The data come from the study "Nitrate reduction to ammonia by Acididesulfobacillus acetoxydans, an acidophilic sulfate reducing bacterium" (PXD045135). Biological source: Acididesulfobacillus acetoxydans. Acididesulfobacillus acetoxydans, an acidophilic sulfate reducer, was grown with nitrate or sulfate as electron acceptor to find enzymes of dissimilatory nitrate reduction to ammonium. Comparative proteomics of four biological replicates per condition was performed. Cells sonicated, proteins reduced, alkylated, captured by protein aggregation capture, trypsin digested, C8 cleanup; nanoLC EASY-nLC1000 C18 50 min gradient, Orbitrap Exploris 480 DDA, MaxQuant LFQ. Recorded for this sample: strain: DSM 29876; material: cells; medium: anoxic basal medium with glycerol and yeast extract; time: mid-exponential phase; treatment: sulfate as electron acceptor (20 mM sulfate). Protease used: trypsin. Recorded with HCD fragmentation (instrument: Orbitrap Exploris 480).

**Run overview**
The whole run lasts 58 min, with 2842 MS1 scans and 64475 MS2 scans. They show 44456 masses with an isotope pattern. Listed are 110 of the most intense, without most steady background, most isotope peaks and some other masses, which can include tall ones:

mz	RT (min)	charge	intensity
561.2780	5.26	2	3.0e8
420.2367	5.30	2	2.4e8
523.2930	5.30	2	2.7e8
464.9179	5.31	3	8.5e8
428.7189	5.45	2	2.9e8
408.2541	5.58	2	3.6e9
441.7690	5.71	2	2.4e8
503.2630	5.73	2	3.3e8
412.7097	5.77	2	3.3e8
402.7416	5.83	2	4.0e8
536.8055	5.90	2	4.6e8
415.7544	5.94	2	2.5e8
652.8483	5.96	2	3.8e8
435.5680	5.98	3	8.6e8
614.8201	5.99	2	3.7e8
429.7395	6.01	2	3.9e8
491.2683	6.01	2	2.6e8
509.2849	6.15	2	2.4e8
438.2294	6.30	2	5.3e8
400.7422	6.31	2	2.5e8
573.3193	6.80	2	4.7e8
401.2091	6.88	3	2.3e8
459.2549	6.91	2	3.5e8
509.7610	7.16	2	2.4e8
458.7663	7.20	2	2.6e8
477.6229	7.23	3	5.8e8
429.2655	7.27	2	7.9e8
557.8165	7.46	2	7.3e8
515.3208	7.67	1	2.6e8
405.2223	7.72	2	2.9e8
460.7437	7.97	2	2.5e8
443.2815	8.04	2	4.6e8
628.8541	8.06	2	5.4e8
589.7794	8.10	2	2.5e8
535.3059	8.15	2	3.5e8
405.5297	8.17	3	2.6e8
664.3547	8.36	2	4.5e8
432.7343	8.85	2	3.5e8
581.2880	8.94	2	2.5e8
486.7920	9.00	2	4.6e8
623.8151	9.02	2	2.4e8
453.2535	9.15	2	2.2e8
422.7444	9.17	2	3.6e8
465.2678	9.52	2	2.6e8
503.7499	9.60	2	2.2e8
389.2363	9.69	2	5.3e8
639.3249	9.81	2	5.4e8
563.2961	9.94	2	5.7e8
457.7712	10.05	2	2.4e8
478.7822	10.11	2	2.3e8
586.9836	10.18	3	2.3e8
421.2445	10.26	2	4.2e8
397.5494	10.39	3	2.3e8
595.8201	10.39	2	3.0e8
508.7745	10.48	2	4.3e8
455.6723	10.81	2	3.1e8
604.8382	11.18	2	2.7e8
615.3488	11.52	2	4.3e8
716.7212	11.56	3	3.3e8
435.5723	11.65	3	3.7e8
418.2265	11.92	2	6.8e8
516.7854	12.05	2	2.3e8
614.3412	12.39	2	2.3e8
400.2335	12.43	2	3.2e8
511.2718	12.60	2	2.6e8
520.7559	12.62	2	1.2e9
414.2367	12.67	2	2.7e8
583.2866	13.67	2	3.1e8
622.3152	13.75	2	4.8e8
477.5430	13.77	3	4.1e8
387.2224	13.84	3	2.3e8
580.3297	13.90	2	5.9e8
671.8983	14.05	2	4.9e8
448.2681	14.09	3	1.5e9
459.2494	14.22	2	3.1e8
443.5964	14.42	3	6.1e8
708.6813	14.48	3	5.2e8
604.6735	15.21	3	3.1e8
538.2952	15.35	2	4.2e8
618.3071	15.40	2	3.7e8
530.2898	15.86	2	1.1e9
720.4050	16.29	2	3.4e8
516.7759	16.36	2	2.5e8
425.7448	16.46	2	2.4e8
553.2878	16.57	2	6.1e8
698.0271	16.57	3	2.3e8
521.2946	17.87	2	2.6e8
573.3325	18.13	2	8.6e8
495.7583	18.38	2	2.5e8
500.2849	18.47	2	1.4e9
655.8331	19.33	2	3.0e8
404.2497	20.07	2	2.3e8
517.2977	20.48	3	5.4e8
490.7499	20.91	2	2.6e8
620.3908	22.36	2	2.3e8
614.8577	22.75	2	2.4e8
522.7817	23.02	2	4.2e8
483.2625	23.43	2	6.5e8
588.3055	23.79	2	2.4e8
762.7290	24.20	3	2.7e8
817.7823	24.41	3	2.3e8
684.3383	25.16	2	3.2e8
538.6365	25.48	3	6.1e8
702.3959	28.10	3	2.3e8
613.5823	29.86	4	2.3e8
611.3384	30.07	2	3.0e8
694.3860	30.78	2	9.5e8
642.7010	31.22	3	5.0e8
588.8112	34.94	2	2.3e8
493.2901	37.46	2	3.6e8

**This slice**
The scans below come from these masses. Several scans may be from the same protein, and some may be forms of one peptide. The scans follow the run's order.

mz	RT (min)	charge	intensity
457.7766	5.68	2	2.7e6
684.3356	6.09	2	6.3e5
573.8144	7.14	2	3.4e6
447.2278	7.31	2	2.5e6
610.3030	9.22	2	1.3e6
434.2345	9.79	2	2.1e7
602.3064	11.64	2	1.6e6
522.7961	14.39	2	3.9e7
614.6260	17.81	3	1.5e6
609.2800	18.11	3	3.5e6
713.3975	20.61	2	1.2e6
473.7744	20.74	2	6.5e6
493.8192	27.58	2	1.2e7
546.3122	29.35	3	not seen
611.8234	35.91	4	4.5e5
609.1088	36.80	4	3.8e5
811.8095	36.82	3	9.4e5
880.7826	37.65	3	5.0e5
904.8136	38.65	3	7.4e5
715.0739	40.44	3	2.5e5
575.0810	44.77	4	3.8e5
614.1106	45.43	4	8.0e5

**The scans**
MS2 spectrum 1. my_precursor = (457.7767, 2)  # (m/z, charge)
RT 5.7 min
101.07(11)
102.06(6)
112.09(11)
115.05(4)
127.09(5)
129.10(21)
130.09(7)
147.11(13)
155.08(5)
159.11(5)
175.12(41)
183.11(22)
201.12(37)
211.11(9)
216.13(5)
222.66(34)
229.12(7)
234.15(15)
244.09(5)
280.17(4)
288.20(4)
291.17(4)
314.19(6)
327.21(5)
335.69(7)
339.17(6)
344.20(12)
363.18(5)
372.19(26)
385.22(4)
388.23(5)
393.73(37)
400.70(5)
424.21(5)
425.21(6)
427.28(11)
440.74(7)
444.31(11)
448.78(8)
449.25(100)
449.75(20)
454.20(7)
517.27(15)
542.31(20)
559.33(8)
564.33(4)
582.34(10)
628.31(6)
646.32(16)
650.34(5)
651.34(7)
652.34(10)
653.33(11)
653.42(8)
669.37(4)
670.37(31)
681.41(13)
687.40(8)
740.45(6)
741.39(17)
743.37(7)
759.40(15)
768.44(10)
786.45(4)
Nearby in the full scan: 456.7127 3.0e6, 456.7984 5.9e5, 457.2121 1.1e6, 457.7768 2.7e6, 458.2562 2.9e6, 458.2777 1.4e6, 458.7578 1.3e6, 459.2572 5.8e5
Hits:
- GIRPGTVSK: 70%
From: Cro/C1-type HTH DNA-binding domain protein (DEACI_0320, A0A8S0Y3V2), if the peptide is right
Annotation:
mz,ion
147.11,y1+
234.15,y2+
327.21,b3+
582.34,b6+
681.41,b7+
768.44,b8+
129.10,y1-H2O+
130.09,y1-NH3+
216.13,y2-H2O+
564.33,b6-H2O+
740.45,a8+
112.09,immonium R-NH3

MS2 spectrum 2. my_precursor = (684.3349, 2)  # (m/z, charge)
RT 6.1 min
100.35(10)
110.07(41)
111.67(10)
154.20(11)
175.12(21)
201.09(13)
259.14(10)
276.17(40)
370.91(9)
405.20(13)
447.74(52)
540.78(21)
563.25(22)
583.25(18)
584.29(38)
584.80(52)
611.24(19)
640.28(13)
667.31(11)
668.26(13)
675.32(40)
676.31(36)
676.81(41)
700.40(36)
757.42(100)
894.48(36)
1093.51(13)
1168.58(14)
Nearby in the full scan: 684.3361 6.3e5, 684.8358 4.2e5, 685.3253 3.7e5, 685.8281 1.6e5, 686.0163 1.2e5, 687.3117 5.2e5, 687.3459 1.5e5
Hits:
- AESGEHGPVVETR: 99%
From: Aldose 1-/Glucose-6-phosphate 1-epimerase (DEACI_1456, A0A8S0VWF2)
Annotation:
mz,ion
175.12,y1+
276.17,y2+
405.20,y3+
700.40,y6+
757.42,y7+
894.48,y8+
447.74,y8++
540.78,y10++
584.29,y11++
201.09,b2+
611.24,b6+
668.26,b7+
259.14,y2-NH3+
675.32,p-H2O++
110.07,immonium H

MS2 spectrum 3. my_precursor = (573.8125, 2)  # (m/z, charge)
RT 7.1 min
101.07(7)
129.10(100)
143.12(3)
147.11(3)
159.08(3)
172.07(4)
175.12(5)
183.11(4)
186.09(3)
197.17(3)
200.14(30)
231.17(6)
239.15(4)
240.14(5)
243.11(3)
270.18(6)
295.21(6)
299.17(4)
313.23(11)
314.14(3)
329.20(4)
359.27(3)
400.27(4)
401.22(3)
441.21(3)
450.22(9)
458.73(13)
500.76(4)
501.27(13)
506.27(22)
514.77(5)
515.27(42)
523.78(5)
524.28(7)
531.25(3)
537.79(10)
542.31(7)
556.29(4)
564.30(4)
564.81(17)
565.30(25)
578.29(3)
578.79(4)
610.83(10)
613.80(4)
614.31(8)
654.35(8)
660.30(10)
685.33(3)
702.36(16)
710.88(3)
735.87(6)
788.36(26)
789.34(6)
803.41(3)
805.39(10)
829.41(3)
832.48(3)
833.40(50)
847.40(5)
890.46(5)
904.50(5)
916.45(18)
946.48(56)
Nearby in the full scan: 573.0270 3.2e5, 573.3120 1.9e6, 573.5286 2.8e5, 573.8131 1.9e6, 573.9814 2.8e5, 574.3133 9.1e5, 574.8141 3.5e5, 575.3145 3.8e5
Hits:
- TGSREEQKLV: 90%
From: HTH ArsR-type DNA-binding domain protein (DEACI_0593, A0A8S0WG07)
Annotation:
mz,ion
231.17,y2+
359.27,y3+
159.08,b2+
531.25,b5+
660.30,b6+
788.36,b7+
916.45,b8+
458.73,b8++
515.27,b9++
514.77,y9-NH3++
450.22,b8-NH3++
506.27,b9-H2O++
564.81,p-H2O++
565.30,p-NH3++
101.07,immonium Q
Probable second peptide in the scan: AKIMQNRGEV, 2+, precursor 573.31. Ions: b2+ 200.14, b3+ 313.23, y6+ 702.36, y7+ 833.40, y8+ 946.48

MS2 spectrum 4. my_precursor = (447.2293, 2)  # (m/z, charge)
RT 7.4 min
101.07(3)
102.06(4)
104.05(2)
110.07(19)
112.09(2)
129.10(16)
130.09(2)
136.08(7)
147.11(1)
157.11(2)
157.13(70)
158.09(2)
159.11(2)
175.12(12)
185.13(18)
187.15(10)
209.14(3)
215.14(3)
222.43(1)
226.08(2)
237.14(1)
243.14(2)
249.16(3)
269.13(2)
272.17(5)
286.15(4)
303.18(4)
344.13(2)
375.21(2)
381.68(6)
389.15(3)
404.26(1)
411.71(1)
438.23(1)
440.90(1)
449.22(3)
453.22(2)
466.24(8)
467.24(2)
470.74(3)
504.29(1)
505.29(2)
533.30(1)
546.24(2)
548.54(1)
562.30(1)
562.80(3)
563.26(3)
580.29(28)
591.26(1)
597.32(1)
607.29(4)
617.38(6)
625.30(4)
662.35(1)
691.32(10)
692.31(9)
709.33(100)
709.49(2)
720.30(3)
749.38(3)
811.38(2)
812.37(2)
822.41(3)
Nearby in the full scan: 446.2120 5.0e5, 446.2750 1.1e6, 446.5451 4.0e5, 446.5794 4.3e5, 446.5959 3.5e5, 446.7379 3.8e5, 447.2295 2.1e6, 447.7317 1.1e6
Hits:
- AIENYQR: 99%
From: D21 class N6 adenine-specific DNA methyltransferase signature (DEACI_1510, A0A8S0XW80)
Annotation:
mz,ion
175.12,y1+
303.18,y2+
466.24,y3+
580.29,y4+
709.33,y5+
822.41,y6+
411.71,y6++
185.13,b2+
157.11,y1-H2O+
158.09,y1-NH3+
286.15,y2-NH3+
449.22,y3-NH3+
563.26,y4-NH3+
691.32,y5-H2O+
692.31,y5-NH3+
157.13,a2+
438.23,p-H2O++
215.14,int. IE-CO
243.14,int. IE
101.07,immonium Q
102.06,immonium E
112.09,immonium R-NH3
136.08,immonium Y

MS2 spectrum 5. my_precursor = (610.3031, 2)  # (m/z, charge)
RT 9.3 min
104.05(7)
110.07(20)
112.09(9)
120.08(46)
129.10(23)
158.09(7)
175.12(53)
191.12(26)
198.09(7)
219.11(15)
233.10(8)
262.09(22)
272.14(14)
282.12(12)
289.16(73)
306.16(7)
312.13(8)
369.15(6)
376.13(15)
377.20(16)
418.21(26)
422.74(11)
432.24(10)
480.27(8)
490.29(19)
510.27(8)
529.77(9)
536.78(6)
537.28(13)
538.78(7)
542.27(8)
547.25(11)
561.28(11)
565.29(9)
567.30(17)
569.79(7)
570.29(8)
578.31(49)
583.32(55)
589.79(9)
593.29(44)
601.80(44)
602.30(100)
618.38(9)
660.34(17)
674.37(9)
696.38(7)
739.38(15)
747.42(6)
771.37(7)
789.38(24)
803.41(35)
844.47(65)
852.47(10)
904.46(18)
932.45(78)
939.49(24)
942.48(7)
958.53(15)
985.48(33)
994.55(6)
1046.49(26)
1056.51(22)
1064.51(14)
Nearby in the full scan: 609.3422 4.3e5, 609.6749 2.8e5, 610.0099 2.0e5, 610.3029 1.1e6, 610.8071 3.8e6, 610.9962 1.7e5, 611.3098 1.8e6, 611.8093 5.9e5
Hits:
- M[+15.9949]NNPEKLAMR: 99%
From: D21 class N6 adenine-specific DNA methyltransferase signature (DEACI_1510, A0A8S0XW80)
Annotation:
mz,ion
175.12,y1+
306.16,y2+
377.20,y3+
490.29,y4+
618.38,y5+
747.42,y6+
844.47,y7+
422.74,y7++
958.53,y8+
536.78,y9++
262.09,b2+
376.13,b3+
158.09,y1-NH3+
198.09,b2-CH4SO+
312.13,b3-CH4SO+
578.31,p-CH4SO++
104.05,immonium M
112.09,immonium R-NH3

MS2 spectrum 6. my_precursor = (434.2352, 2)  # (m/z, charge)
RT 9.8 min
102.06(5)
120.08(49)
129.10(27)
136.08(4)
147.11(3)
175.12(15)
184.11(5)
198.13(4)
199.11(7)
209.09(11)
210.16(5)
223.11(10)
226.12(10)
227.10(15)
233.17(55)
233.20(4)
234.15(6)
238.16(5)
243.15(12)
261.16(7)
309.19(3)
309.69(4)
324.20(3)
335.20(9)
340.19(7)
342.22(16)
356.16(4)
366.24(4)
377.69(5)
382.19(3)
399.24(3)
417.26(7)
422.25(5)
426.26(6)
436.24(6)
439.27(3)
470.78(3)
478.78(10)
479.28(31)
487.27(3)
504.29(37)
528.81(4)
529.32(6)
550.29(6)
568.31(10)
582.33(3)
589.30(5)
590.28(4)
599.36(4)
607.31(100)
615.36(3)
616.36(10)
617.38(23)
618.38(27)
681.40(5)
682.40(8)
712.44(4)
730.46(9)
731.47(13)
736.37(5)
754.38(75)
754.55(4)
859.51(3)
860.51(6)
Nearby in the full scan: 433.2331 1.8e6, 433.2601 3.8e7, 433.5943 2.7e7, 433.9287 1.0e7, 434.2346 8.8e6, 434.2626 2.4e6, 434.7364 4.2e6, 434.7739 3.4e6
Hits:
- LFGNTTSK: 99%
From: Glutamate-ammonia ligase (DEACI_1898, A0A8S0WND1)
Annotation:
mz,ion
147.11,y1+
234.15,y2+
335.20,y3+
436.24,y4+
550.29,y5+
607.31,y6+
754.38,y7+
377.69,y7++
261.16,b2+
129.10,y1-H2O+
589.30,y6-H2O+
590.28,y6-NH3+
736.37,y7-H2O+
243.15,b2-H2O+
233.17,a2+
120.08,immonium F
Probable second peptide in the scan: NKVPEILSNKR, 3+, precursor 433.26. Ions: y1+ 175.12, b3+ 342.22, y3+ 417.26, b4+ 439.27, y4+ 504.29, b5+ 568.31, y5+ 617.38, b6+ 681.40, y6+ 730.46, y7+ 859.51

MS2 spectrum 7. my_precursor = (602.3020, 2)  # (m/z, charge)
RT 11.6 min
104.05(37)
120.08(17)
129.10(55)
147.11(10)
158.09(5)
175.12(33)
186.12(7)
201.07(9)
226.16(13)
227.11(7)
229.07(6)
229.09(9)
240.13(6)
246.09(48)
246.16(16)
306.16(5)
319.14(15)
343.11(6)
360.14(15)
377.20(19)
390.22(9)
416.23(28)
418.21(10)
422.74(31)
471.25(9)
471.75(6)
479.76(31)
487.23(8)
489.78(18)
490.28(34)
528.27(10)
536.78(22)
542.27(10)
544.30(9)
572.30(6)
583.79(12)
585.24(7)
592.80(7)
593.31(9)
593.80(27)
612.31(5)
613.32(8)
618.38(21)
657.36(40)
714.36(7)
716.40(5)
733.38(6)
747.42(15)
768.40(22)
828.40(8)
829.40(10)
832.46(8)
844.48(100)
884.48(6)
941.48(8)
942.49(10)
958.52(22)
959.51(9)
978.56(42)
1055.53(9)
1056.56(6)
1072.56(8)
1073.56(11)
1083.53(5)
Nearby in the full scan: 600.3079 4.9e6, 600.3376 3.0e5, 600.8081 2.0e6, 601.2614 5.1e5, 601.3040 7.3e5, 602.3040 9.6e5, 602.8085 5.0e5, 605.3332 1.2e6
Relative to scan 5, the neutral mass is about 16.00 Da lighter. Shared peaks include that scan's y3+, y4+, y5+, y6+, y7+, y7++, y8+ and y9++. Moved by the same mass: that scan's b2+ to 246.09, b3+ to 360.14.
Hits:
- MNNPEKLAMR: 90%
From: D21 class N6 adenine-specific DNA methyltransferase signature (DEACI_1510, A0A8S0XW80)
Annotation:
mz,ion
175.12,y1+
306.16,y2+
377.20,y3+
490.28,y4+
618.38,y5+
747.42,y6+
844.48,y7+
422.74,y7++
958.52,y8+
479.76,y8++
1072.56,y9+
536.78,y9++
246.09,b2+
360.14,b3+
158.09,y1-NH3+
471.25,y8-NH3++
1055.53,y9-NH3+
528.27,y9-NH3++
229.07,b2-NH3+
343.11,b3-NH3+
229.09,int. NN
104.05,immonium M
1073.56,y9+ 13C

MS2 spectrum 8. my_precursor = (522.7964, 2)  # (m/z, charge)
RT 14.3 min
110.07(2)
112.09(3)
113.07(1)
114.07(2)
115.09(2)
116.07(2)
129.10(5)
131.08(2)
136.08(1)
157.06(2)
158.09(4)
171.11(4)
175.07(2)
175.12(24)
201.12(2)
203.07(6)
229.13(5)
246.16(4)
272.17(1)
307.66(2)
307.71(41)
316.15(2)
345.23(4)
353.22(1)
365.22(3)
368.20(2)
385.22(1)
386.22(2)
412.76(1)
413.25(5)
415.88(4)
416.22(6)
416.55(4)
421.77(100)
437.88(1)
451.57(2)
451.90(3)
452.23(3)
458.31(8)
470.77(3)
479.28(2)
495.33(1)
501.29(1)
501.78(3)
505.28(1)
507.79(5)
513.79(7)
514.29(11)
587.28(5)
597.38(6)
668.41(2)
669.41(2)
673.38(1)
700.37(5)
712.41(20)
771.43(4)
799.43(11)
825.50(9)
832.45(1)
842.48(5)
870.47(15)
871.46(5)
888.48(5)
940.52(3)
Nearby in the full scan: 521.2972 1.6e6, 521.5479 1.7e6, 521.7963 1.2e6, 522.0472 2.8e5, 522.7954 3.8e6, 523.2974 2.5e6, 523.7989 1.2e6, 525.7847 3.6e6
Hits:
- SDIDRLVAR: 99%
From: Probable glycine dehydrogenase (decarboxylating) subunit 1 (gcvPA, A0A8S0WHQ8)
Annotation:
mz,ion
175.12,y1+
246.16,y2+
345.23,y3+
458.31,y4+
307.71,y5++
365.22,y6++
421.77,y7++
479.28,y8++
203.07,b2+
316.15,b3+
587.28,b5+
700.37,b6+
799.43,b7+
870.47,b8+
158.09,y1-NH3+
229.13,y2-NH3+
597.38,y5-NH3+
712.41,y6-NH3+
825.50,y7-NH3+
412.76,y7-H2O++
413.25,y7-NH3++
940.52,y8-NH3+
470.77,y8-NH3++
175.07,a2+
842.48,a8+
513.79,p-H2O++
514.29,p-NH3++
171.11,int. VA
385.22,int. IDR
112.09,immonium R-NH3

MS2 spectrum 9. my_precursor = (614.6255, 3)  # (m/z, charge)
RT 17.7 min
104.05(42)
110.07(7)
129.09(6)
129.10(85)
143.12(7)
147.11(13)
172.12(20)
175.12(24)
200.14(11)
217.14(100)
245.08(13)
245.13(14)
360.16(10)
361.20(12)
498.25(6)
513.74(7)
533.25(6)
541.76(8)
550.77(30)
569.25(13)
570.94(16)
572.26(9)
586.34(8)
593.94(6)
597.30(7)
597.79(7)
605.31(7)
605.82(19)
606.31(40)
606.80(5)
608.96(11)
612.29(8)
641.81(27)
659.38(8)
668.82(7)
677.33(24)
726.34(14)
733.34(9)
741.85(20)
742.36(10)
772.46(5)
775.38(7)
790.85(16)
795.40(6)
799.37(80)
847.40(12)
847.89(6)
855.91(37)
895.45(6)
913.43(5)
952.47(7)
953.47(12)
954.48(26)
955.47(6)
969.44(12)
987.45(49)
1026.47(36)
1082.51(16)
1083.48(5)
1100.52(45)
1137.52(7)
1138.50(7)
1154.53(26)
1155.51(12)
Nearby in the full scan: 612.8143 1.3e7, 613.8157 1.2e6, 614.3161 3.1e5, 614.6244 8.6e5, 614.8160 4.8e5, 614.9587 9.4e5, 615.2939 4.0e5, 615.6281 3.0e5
Hits:
- MLDEAKQGGWNNHWR: 99%
From: D21 class N6 adenine-specific DNA methyltransferase signature (DEACI_1510, A0A8S0XW80)
Annotation:
mz,ion
175.12,y1+
361.20,y2+
498.25,y3+
612.29,y4+
726.34,y5+
969.44,y7+
1026.47,y8+
513.74,y8++
1154.53,y9+
641.81,y10++
677.33,y11++
741.85,y12++
799.37,y13++
533.25,y13+++
855.91,y14++
570.94,y14+++
245.13,b2+
360.16,b3+
1137.52,y9-NH3+
569.25,y9-NH3++
668.82,y11-NH3++
733.34,y12-NH3++
790.85,y13-NH3++
847.40,y14-NH3++
913.43,b9-NH3+
217.14,a2+
200.14,int. AK
245.08,int. DE
104.05,immonium M
110.07,immonium H

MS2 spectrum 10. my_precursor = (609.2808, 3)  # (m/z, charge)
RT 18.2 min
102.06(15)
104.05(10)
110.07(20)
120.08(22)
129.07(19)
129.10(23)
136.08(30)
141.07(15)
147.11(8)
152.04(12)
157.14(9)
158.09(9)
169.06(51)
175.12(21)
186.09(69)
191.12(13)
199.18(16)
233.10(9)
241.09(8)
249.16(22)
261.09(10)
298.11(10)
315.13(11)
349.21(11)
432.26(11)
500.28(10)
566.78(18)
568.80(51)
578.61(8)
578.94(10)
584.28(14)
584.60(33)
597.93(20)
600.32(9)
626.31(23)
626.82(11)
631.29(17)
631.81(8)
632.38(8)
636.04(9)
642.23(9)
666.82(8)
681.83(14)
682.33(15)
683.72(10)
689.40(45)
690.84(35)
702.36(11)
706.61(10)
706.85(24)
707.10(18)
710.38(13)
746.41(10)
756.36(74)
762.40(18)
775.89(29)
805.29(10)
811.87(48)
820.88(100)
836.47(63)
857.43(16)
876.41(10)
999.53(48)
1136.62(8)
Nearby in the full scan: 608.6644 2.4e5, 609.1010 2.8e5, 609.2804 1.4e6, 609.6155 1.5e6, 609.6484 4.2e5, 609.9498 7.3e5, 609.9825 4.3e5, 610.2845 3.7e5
Hits:
- GQEMEDHYFGSLKER: 99%
From: Glutamate-ammonia ligase (DEACI_1898, A0A8S0WND1)
Annotation:
mz,ion
175.12,y1+
432.26,y3+
689.40,y6+
836.47,y7+
999.53,y8+
500.28,y8++
568.80,y9++
626.31,y10++
690.84,y11++
756.36,y12++
820.88,y13++
186.09,b2+
315.13,b3+
681.83,y11-H2O++
811.87,y13-H2O++
169.06,b2-NH3+
298.11,b3-NH3+
158.09,a2+
233.10,int. EM-CO
261.09,int. EM
102.06,immonium E
104.05,immonium M
110.07,immonium H
120.08,immonium F
136.08,immonium Y
682.33,y11-H2O++ 13C

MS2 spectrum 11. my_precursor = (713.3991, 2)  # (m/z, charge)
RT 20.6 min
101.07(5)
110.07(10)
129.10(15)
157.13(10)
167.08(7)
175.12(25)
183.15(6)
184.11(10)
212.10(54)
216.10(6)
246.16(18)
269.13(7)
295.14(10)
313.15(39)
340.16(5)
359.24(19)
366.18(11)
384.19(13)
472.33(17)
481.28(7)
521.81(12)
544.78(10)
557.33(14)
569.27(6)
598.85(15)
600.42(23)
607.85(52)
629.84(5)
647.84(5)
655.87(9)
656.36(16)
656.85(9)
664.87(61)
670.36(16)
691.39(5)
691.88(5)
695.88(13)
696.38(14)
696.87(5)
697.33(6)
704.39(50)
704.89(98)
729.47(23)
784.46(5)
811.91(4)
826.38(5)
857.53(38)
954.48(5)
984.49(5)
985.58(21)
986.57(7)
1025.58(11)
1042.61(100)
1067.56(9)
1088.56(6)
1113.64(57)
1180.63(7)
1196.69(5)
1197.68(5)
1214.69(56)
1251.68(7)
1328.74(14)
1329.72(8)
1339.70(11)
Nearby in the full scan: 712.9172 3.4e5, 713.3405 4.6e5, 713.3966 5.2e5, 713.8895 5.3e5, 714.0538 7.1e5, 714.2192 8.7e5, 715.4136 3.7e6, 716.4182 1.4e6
Hits:
- PNTAGQQEKLLAR: 99%
From: Probable glycine dehydrogenase (decarboxylating) subunit 1 (gcvPA, A0A8S0WHQ8)
Annotation:
mz,ion
175.12,y1+
246.16,y2+
359.24,y3+
472.33,y4+
600.42,y5+
729.47,y6+
857.53,y7+
985.58,y8+
1042.61,y9+
521.81,y9++
1113.64,y10+
557.33,y10++
1214.69,y11+
607.85,y11++
1328.74,y12+
664.87,y12++
212.10,b2+
313.15,b3+
384.19,b4+
569.27,b6+
697.33,b7+
826.38,b8+
954.48,b9+
1067.56,b10+
1180.63,b11+
1251.68,b12+
1025.58,y9-NH3+
1196.69,y11-H2O+
598.85,y11-H2O++
655.87,y12-H2O++
656.36,y12-NH3++
295.14,b3-H2O+
366.18,b4-H2O+
184.11,a2+
704.39,p-H2O++
704.89,p-NH3++
216.10,int. NT
101.07,immonium Q
1197.68,y11-H2O+ 13C

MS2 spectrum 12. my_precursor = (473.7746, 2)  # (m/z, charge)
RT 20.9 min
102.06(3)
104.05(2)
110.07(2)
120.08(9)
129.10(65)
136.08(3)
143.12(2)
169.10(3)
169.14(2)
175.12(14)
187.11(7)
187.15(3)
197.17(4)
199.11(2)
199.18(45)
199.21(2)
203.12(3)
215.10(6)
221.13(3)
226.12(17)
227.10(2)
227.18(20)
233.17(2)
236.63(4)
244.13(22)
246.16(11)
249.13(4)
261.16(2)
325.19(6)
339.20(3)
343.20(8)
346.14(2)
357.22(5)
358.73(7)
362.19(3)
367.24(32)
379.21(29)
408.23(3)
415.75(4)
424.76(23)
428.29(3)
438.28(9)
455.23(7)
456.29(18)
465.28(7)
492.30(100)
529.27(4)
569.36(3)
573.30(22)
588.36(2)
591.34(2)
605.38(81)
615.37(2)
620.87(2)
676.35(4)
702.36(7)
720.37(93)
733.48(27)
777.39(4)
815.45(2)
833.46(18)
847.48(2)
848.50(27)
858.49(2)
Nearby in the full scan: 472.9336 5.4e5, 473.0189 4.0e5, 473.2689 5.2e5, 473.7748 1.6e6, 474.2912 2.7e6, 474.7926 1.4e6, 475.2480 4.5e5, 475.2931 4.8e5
Hits:
- ILFTPEAR: 99%
From: Alcohol dehydrogenase GroES-like domain protein (DEACI_1496, A0A8S0VWG3)
Annotation:
mz,ion
175.12,y1+
246.16,y2+
236.63,y4++
573.30,y5+
720.37,y6+
833.46,y7+
227.18,b2+
455.23,y4-NH3+
702.36,y6-H2O+
815.45,y7-H2O+
408.23,y7-H2O++
199.18,a2+
102.06,immonium E
120.08,immonium F

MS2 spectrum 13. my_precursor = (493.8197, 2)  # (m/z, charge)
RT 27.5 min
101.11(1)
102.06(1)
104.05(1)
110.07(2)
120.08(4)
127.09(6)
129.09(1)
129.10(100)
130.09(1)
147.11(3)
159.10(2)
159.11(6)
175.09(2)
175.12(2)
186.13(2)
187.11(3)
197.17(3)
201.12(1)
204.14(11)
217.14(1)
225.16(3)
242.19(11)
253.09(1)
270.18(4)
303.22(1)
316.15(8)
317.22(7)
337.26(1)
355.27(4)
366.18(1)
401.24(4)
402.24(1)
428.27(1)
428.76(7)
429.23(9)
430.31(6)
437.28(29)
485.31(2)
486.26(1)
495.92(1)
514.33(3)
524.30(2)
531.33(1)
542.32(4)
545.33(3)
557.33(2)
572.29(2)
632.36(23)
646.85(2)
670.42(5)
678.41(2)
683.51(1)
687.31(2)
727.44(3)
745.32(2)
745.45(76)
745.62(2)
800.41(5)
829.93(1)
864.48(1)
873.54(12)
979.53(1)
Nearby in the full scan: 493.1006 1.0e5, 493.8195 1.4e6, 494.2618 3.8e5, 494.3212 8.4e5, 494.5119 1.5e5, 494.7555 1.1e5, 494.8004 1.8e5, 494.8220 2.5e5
Hits:
- IKLSDLLGK: 99%
From: Cro/C1-type HTH DNA-binding domain protein (DEACI_0320, A0A8S0Y3V2)
Annotation:
mz,ion
147.11,y1+
204.14,y2+
317.22,y3+
430.31,y4+
545.33,y5+
632.36,y6+
745.45,y7+
873.54,y8+
437.28,y8++
242.19,b2+
355.27,b3+
557.33,b5+
670.42,b6+
129.10,y1-H2O+
130.09,y1-NH3+
186.13,y2-H2O+
187.11,y2-NH3+
727.44,y7-H2O+
428.27,y8-H2O++
428.76,y8-NH3++
225.16,b2-NH3+
337.26,b3-H2O+
485.31,p-NH3++
201.12,int. LS
316.15,int. LSD
429.23,int. LSDL
101.11,immonium K

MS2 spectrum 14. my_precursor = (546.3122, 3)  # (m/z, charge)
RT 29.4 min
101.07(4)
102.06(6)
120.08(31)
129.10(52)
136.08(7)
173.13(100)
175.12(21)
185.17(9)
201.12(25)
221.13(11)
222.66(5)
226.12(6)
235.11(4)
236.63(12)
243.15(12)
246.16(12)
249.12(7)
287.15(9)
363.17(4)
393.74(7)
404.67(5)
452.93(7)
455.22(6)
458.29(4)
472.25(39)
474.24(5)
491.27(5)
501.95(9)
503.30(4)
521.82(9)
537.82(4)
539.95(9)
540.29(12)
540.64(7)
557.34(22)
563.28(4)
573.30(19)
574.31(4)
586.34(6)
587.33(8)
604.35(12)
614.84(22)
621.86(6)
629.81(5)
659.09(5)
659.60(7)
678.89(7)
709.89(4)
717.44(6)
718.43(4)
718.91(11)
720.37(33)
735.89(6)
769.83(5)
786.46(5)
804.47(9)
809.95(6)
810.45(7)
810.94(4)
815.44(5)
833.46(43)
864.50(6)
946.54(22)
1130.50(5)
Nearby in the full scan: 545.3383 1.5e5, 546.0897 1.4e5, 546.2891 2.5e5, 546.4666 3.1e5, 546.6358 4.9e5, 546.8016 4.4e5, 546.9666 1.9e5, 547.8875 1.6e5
Relative to scan 12, this peptide measures about 690.38 Da heavier. The peaks in common include scan 12's y1+, y2+, y4++, y5+, y6+ and y7+.
Hits:
- SITFNKILFTPEAR: 99%
From: Alcohol dehydrogenase GroES-like domain protein (DEACI_1496, A0A8S0VWG3)
Annotation:
mz,ion
175.12,y1+
246.16,y2+
472.25,y4+
236.63,y4++
573.30,y5+
287.15,y5++
720.37,y6+
833.46,y7+
946.54,y8+
537.82,y9++
718.91,y12++
201.12,b2+
563.28,b5+
804.47,b7+
455.22,y4-NH3+
815.44,y7-H2O+
586.34,y10-NH3++
709.89,y12-H2O++
786.46,b7-H2O+
393.74,b7-H2O++
173.13,a2+
540.64,p-NH3+++
221.13,int. TF-CO
243.15,int. NK
249.12,int. TF
363.17,int. TFN
491.27,int. TFNK
503.30,int. FNKI
102.06,immonium E
120.08,immonium F

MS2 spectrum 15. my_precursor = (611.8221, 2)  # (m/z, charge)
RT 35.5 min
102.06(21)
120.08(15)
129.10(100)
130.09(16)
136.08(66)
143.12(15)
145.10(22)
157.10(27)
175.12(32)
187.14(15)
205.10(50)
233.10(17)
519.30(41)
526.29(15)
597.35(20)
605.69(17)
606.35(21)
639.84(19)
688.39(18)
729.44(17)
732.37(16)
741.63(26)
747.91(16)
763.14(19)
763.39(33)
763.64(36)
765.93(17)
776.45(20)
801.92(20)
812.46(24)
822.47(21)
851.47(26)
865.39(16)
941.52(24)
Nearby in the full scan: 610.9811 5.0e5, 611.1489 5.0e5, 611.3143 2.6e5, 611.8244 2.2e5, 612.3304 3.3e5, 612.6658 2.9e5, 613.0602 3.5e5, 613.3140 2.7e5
Hits: none found

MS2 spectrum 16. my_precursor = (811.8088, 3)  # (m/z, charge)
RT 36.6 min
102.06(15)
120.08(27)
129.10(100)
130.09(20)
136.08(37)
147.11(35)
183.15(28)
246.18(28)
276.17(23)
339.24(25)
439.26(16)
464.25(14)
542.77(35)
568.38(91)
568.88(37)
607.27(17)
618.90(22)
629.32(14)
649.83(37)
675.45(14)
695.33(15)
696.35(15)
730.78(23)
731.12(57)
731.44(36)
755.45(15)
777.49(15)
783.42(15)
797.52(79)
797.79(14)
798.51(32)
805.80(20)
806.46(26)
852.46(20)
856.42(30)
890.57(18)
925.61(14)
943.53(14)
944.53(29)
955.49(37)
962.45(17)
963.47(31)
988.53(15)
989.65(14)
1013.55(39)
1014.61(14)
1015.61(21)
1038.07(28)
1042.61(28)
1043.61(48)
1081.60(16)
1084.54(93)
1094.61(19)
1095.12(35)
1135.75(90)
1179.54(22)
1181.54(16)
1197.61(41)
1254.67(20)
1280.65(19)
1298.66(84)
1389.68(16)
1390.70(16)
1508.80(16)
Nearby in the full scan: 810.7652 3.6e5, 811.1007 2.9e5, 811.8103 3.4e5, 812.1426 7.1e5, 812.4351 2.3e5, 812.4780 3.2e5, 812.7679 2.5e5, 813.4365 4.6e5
Hits:
- AGDLRVEDVELTPLKPLEVLVK: 99%
From: Alcohol dehydrogenase GroES-like domain protein (DEACI_1496, A0A8S0VWG3)
Annotation:
mz,ion
147.11,y1+
246.18,y2+
797.52,y7+
925.61,y8+
1135.75,y10+
568.38,y10++
618.90,y11++
675.45,y12++
730.78,y19+++
856.42,b8+
955.49,b9+
1084.54,b10+
542.77,b10++
1197.61,b11+
1298.66,b12+
649.83,b12++
1508.80,b14+
988.53,b18++
1038.07,b19++
1094.61,b20++
129.10,y1-H2O+
130.09,y1-NH3+
731.44,y13-NH3++
1280.65,b12-H2O+
805.80,p-H2O+++
339.24,int. PLK
439.26,int. PLEV
102.06,immonium E
731.12,y19+++ 13C
1095.12,b20++ 13C
Probable second peptide in the scan: VLVRVDFNVPLSEGGQITDDTR, 3+, precursor 810.76. Ions: y2+ 276.17, y5+ 607.27, b8+ 943.53, y9+ 962.45, b9+ 1042.61

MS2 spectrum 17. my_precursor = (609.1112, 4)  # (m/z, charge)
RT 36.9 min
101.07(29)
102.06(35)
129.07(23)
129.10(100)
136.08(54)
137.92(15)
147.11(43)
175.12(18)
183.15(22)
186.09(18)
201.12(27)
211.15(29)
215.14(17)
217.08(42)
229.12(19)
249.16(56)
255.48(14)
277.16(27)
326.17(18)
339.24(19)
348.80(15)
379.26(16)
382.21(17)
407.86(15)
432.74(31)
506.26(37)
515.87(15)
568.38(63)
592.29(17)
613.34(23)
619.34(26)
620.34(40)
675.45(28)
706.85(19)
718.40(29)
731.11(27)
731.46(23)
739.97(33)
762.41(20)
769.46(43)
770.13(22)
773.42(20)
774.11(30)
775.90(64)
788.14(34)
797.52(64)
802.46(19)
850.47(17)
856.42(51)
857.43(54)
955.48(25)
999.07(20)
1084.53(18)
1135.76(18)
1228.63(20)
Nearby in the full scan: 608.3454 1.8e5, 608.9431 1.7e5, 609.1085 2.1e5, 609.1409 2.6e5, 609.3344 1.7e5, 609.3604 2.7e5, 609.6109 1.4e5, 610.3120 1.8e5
The same neutral mass as scan 16, at another charge and at about the same time. Shared peaks include scan 16's b8+, b9+, b10+, y1+, y7+, y10+, y10++ and y12++.
Hits:
- AGDLRVEDVELTPLKPLEVLVK: 90%
From: Alcohol dehydrogenase GroES-like domain protein (DEACI_1496, A0A8S0VWG3)
Annotation:
mz,ion
147.11,y1+
797.52,y7+
1135.76,y10+
568.38,y10++
379.26,y10+++
675.45,y12++
739.97,y13++
788.14,y21+++
129.07,b2+
856.42,b8+
955.48,b9+
1084.53,b10+
129.10,y1-H2O+
731.46,y13-NH3++
101.07,a2+
339.24,int. PLK
102.06,immonium E
857.43,b8+ 13C

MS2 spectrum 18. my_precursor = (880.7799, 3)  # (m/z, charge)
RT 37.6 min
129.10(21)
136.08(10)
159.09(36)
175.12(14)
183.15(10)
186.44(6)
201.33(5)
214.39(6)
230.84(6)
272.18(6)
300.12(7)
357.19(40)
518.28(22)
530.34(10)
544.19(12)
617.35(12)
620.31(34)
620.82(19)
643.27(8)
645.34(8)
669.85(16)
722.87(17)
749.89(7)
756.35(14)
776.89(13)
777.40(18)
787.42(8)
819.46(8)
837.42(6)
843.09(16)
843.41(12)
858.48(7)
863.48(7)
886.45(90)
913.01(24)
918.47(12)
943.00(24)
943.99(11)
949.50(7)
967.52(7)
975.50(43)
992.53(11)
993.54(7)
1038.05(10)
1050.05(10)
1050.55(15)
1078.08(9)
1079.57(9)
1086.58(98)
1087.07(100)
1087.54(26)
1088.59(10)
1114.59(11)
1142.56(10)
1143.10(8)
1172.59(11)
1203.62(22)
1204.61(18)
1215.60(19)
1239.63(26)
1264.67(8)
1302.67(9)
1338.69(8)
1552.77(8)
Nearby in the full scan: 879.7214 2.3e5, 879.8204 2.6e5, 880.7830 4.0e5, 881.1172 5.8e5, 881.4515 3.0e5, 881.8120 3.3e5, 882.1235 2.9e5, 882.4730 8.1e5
Hits:
- APLTIGHEFSGEVVDIGSDVVGWQK: 90%
From: Alcohol dehydrogenase GroES-like domain protein (DEACI_1496, A0A8S0VWG3)
Annotation:
mz,ion
518.28,y4+
617.35,y5+
918.47,y8+
975.50,y9+
1088.59,y10+
1203.62,y11+
1302.67,y12+
819.46,b8+
1239.63,b12+
620.31,b12++
1338.69,b13+
669.85,b13++
1552.77,b15+
776.89,b15++
129.10,y1-H2O+
159.09,immonium W
777.40,b15++ 13C

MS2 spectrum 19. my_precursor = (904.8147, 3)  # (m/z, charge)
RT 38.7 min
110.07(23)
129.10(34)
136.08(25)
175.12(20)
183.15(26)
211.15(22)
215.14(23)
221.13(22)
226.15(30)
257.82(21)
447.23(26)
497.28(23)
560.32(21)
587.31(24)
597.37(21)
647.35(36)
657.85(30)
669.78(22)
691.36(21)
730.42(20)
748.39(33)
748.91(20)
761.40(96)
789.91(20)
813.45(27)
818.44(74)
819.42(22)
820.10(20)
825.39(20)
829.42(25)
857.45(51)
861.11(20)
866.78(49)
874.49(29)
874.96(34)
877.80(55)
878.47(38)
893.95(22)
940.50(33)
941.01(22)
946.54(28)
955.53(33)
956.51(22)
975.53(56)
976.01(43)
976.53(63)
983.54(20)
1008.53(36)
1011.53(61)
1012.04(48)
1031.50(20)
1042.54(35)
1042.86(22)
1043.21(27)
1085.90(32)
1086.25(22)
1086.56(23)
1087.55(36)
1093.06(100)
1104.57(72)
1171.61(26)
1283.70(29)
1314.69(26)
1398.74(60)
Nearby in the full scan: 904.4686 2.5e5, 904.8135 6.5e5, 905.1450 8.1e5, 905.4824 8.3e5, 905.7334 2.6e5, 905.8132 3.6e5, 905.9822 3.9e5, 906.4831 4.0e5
Hits:
- KLGANIGINSSLDDPIETLNSLTNGR: 99%
From: Alcohol dehydrogenase GroES-like domain protein (DEACI_1496, A0A8S0VWG3)
Annotation:
mz,ion
175.12,y1+
447.23,y4+
560.32,y5+
647.35,y6+
761.40,y7+
874.49,y8+
975.53,y9+
1104.57,y10+
1314.69,y12+
657.85,y12++
829.42,y15++
597.37,b6+
1283.70,b13+
1398.74,b14+
748.39,b15++
976.53,b19++
857.45,y8-NH3+
1086.56,y10-H2O+
1087.55,y10-NH3+
691.36,b14-NH3++

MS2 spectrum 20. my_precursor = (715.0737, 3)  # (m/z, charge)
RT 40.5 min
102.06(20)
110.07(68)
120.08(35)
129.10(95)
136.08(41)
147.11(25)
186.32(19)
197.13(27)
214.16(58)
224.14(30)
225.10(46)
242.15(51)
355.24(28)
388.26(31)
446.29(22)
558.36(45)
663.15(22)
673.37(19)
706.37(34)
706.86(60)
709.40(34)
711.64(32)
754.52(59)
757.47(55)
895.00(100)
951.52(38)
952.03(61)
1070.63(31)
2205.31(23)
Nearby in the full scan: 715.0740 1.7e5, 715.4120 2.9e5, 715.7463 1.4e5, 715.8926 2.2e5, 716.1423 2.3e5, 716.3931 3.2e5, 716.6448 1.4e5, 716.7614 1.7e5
Hits:
- QILPAGMKYAAELAQGIGAIK: 90%
From: Glutamate-ammonia ligase (DEACI_1898, A0A8S0WND1)
Annotation:
mz,ion
147.11,y1+
388.26,y4+
558.36,y6+
757.47,y8+
1070.63,y11+
895.00,y18++
951.52,y19++
242.15,b2+
355.24,b3+
129.10,y1-H2O+
224.14,b2-H2O+
214.16,a2+
709.40,p-NH3+++
102.06,immonium E
136.08,immonium Y

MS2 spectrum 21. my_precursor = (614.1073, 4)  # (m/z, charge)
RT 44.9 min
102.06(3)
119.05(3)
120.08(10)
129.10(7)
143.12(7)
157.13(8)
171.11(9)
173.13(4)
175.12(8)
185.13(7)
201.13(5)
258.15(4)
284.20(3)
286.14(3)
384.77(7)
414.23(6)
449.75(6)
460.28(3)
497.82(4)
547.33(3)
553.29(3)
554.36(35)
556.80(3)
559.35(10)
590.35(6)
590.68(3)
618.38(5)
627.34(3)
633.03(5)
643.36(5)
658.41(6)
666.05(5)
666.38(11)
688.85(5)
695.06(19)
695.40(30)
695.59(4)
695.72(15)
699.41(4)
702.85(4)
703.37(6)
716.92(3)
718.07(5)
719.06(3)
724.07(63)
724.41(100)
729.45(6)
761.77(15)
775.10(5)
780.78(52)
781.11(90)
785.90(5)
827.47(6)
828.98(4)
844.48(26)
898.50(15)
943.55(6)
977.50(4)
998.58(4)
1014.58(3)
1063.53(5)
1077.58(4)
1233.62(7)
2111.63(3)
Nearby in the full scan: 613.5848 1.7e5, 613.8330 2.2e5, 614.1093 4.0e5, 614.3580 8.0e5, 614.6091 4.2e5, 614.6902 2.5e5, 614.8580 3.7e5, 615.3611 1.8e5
Hits:
- IGISSVEELFRDIPEPVRLKR: 99%
From: Probable glycine dehydrogenase (decarboxylating) subunit 1 (gcvPA, A0A8S0WHQ8)
Annotation:
mz,ion
175.12,y1+
384.77,y6++
497.82,y8++
554.36,y9++
460.28,y11+++
633.03,y15+++
998.58,y16++
666.05,y16+++
695.06,y17+++
724.07,y18+++
761.77,y19+++
780.78,y20+++
171.11,b2+
284.20,b3+
143.12,a2+
258.15,int. GIS
102.06,immonium E
120.08,immonium F
695.40,y17+++ 13C
724.41,y18+++ 13C
781.11,y20+++ 13C

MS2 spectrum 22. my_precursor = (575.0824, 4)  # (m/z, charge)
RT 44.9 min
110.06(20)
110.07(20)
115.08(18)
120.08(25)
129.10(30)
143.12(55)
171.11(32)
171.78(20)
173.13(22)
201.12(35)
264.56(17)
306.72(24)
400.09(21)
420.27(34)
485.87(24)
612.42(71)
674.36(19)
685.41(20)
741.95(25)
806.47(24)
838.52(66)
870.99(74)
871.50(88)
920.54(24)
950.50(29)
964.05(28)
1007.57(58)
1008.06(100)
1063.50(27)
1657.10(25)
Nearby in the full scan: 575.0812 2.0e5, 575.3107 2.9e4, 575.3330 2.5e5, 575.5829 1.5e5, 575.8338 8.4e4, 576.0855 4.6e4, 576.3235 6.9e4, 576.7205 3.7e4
Against scan 21, this peptide measures about 156.10 Da lighter. Recurring here: scan 21's b2+. Moved by the same mass, divided by the ion's charge: that scan's y6++ to 306.72 (y5++ here), y16++ to 920.54 (y15++ here).
Hits:
- IGISSVEELFRDIPEPVRLK: 99%
From: Probable glycine dehydrogenase (decarboxylating) subunit 1 (gcvPA, A0A8S0WHQ8)
Annotation:
mz,ion
612.42,y5+
306.72,y5++
838.52,y7+
685.41,y11++
741.95,y12++
806.47,y13++
870.99,y14++
920.54,y15++
964.05,y16++
1007.57,y17++
171.11,b2+
129.10,y1-H2O+
143.12,a2+
173.13,int. IS-CO
201.12,int. IS
120.08,immonium F
871.50,y14++ 13C

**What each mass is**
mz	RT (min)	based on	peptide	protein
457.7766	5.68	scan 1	GIRPGTVSK (uncertain)	Cro/C1-type HTH DNA-binding domain protein (A0A8S0Y3V2), if the peptide is right
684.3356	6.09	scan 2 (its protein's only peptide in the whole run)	AESGEHGPVVETR	Aldose 1-/Glucose-6-phosphate 1-epimerase (A0A8S0VWF2) (rests on one peptide)
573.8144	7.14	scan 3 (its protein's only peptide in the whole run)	TGSREEQKLV	HTH ArsR-type DNA-binding domain protein (A0A8S0WG07) (rests on one peptide)
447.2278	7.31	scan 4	AIENYQR	D21 class N6 adenine-specific DNA methyltransferase signature (A0A8S0XW80)
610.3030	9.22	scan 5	M[+15.9949]NNPEKLAMR	D21 class N6 adenine-specific DNA methyltransferase signature (A0A8S0XW80)
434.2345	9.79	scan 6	LFGNTTSK	Glutamate-ammonia ligase (A0A8S0WND1)
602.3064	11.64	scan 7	MNNPEKLAMR	D21 class N6 adenine-specific DNA methyltransferase signature (A0A8S0XW80)
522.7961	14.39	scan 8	SDIDRLVAR	gcvPA
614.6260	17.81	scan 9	MLDEAKQGGWNNHWR	D21 class N6 adenine-specific DNA methyltransferase signature (A0A8S0XW80)
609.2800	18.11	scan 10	GQEMEDHYFGSLKER	Glutamate-ammonia ligase (A0A8S0WND1)
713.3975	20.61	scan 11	PNTAGQQEKLLAR	gcvPA
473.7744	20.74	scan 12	ILFTPEAR	Alcohol dehydrogenase GroES-like domain protein (A0A8S0VWG3)
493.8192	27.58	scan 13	IKLSDLLGK	Cro/C1-type HTH DNA-binding domain protein (A0A8S0Y3V2)
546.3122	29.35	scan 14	SITFNKILFTPEAR	Alcohol dehydrogenase GroES-like domain protein (A0A8S0VWG3)
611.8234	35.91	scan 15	unknown	-
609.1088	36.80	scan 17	AGDLRVEDVELTPLKPLEVLVK	Alcohol dehydrogenase GroES-like domain protein (A0A8S0VWG3)
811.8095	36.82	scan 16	AGDLRVEDVELTPLKPLEVLVK	Alcohol dehydrogenase GroES-like domain protein (A0A8S0VWG3)
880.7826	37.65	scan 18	APLTIGHEFSGEVVDIGSDVVGWQK	Alcohol dehydrogenase GroES-like domain protein (A0A8S0VWG3)
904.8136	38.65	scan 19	KLGANIGINSSLDDPIETLNSLTNGR	Alcohol dehydrogenase GroES-like domain protein (A0A8S0VWG3)
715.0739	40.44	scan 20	QILPAGMKYAAELAQGIGAIK	Glutamate-ammonia ligase (A0A8S0WND1)
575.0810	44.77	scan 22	IGISSVEELFRDIPEPVRLK	gcvPA
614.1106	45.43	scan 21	IGISSVEELFRDIPEPVRLKR	gcvPA

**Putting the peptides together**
- Scans 4, 5, 7 and 9: 3 peptides of D21 class N6 adenine-specific DNA methyltransferase signature (DEACI_1510, A0A8S0XW80). These scans cover residues 1-10, 273-287 and 318-324 of its 631 residues.
- Scans 6, 10 and 20: 3 peptides of Glutamate-ammonia ligase (DEACI_1898, A0A8S0WND1). These scans cover residues 179-186, 227-241 and 587-607 of its 697 residues.
- Scans 8, 11, 21 and 22: 4 peptides of Probable glycine dehydrogenase (decarboxylating) subunit 1 (gcvPA, A0A8S0WHQ8). These scans cover residues 2-35 and 430-438 of its 443 residues.
- Scans 12, 14, 16, 17, 18 and 19: 5 peptides of Alcohol dehydrogenase GroES-like domain protein (DEACI_1496, A0A8S0VWG3). These scans cover residues 9-30, 52-76, 203-228 and 337-350 of its 352 residues.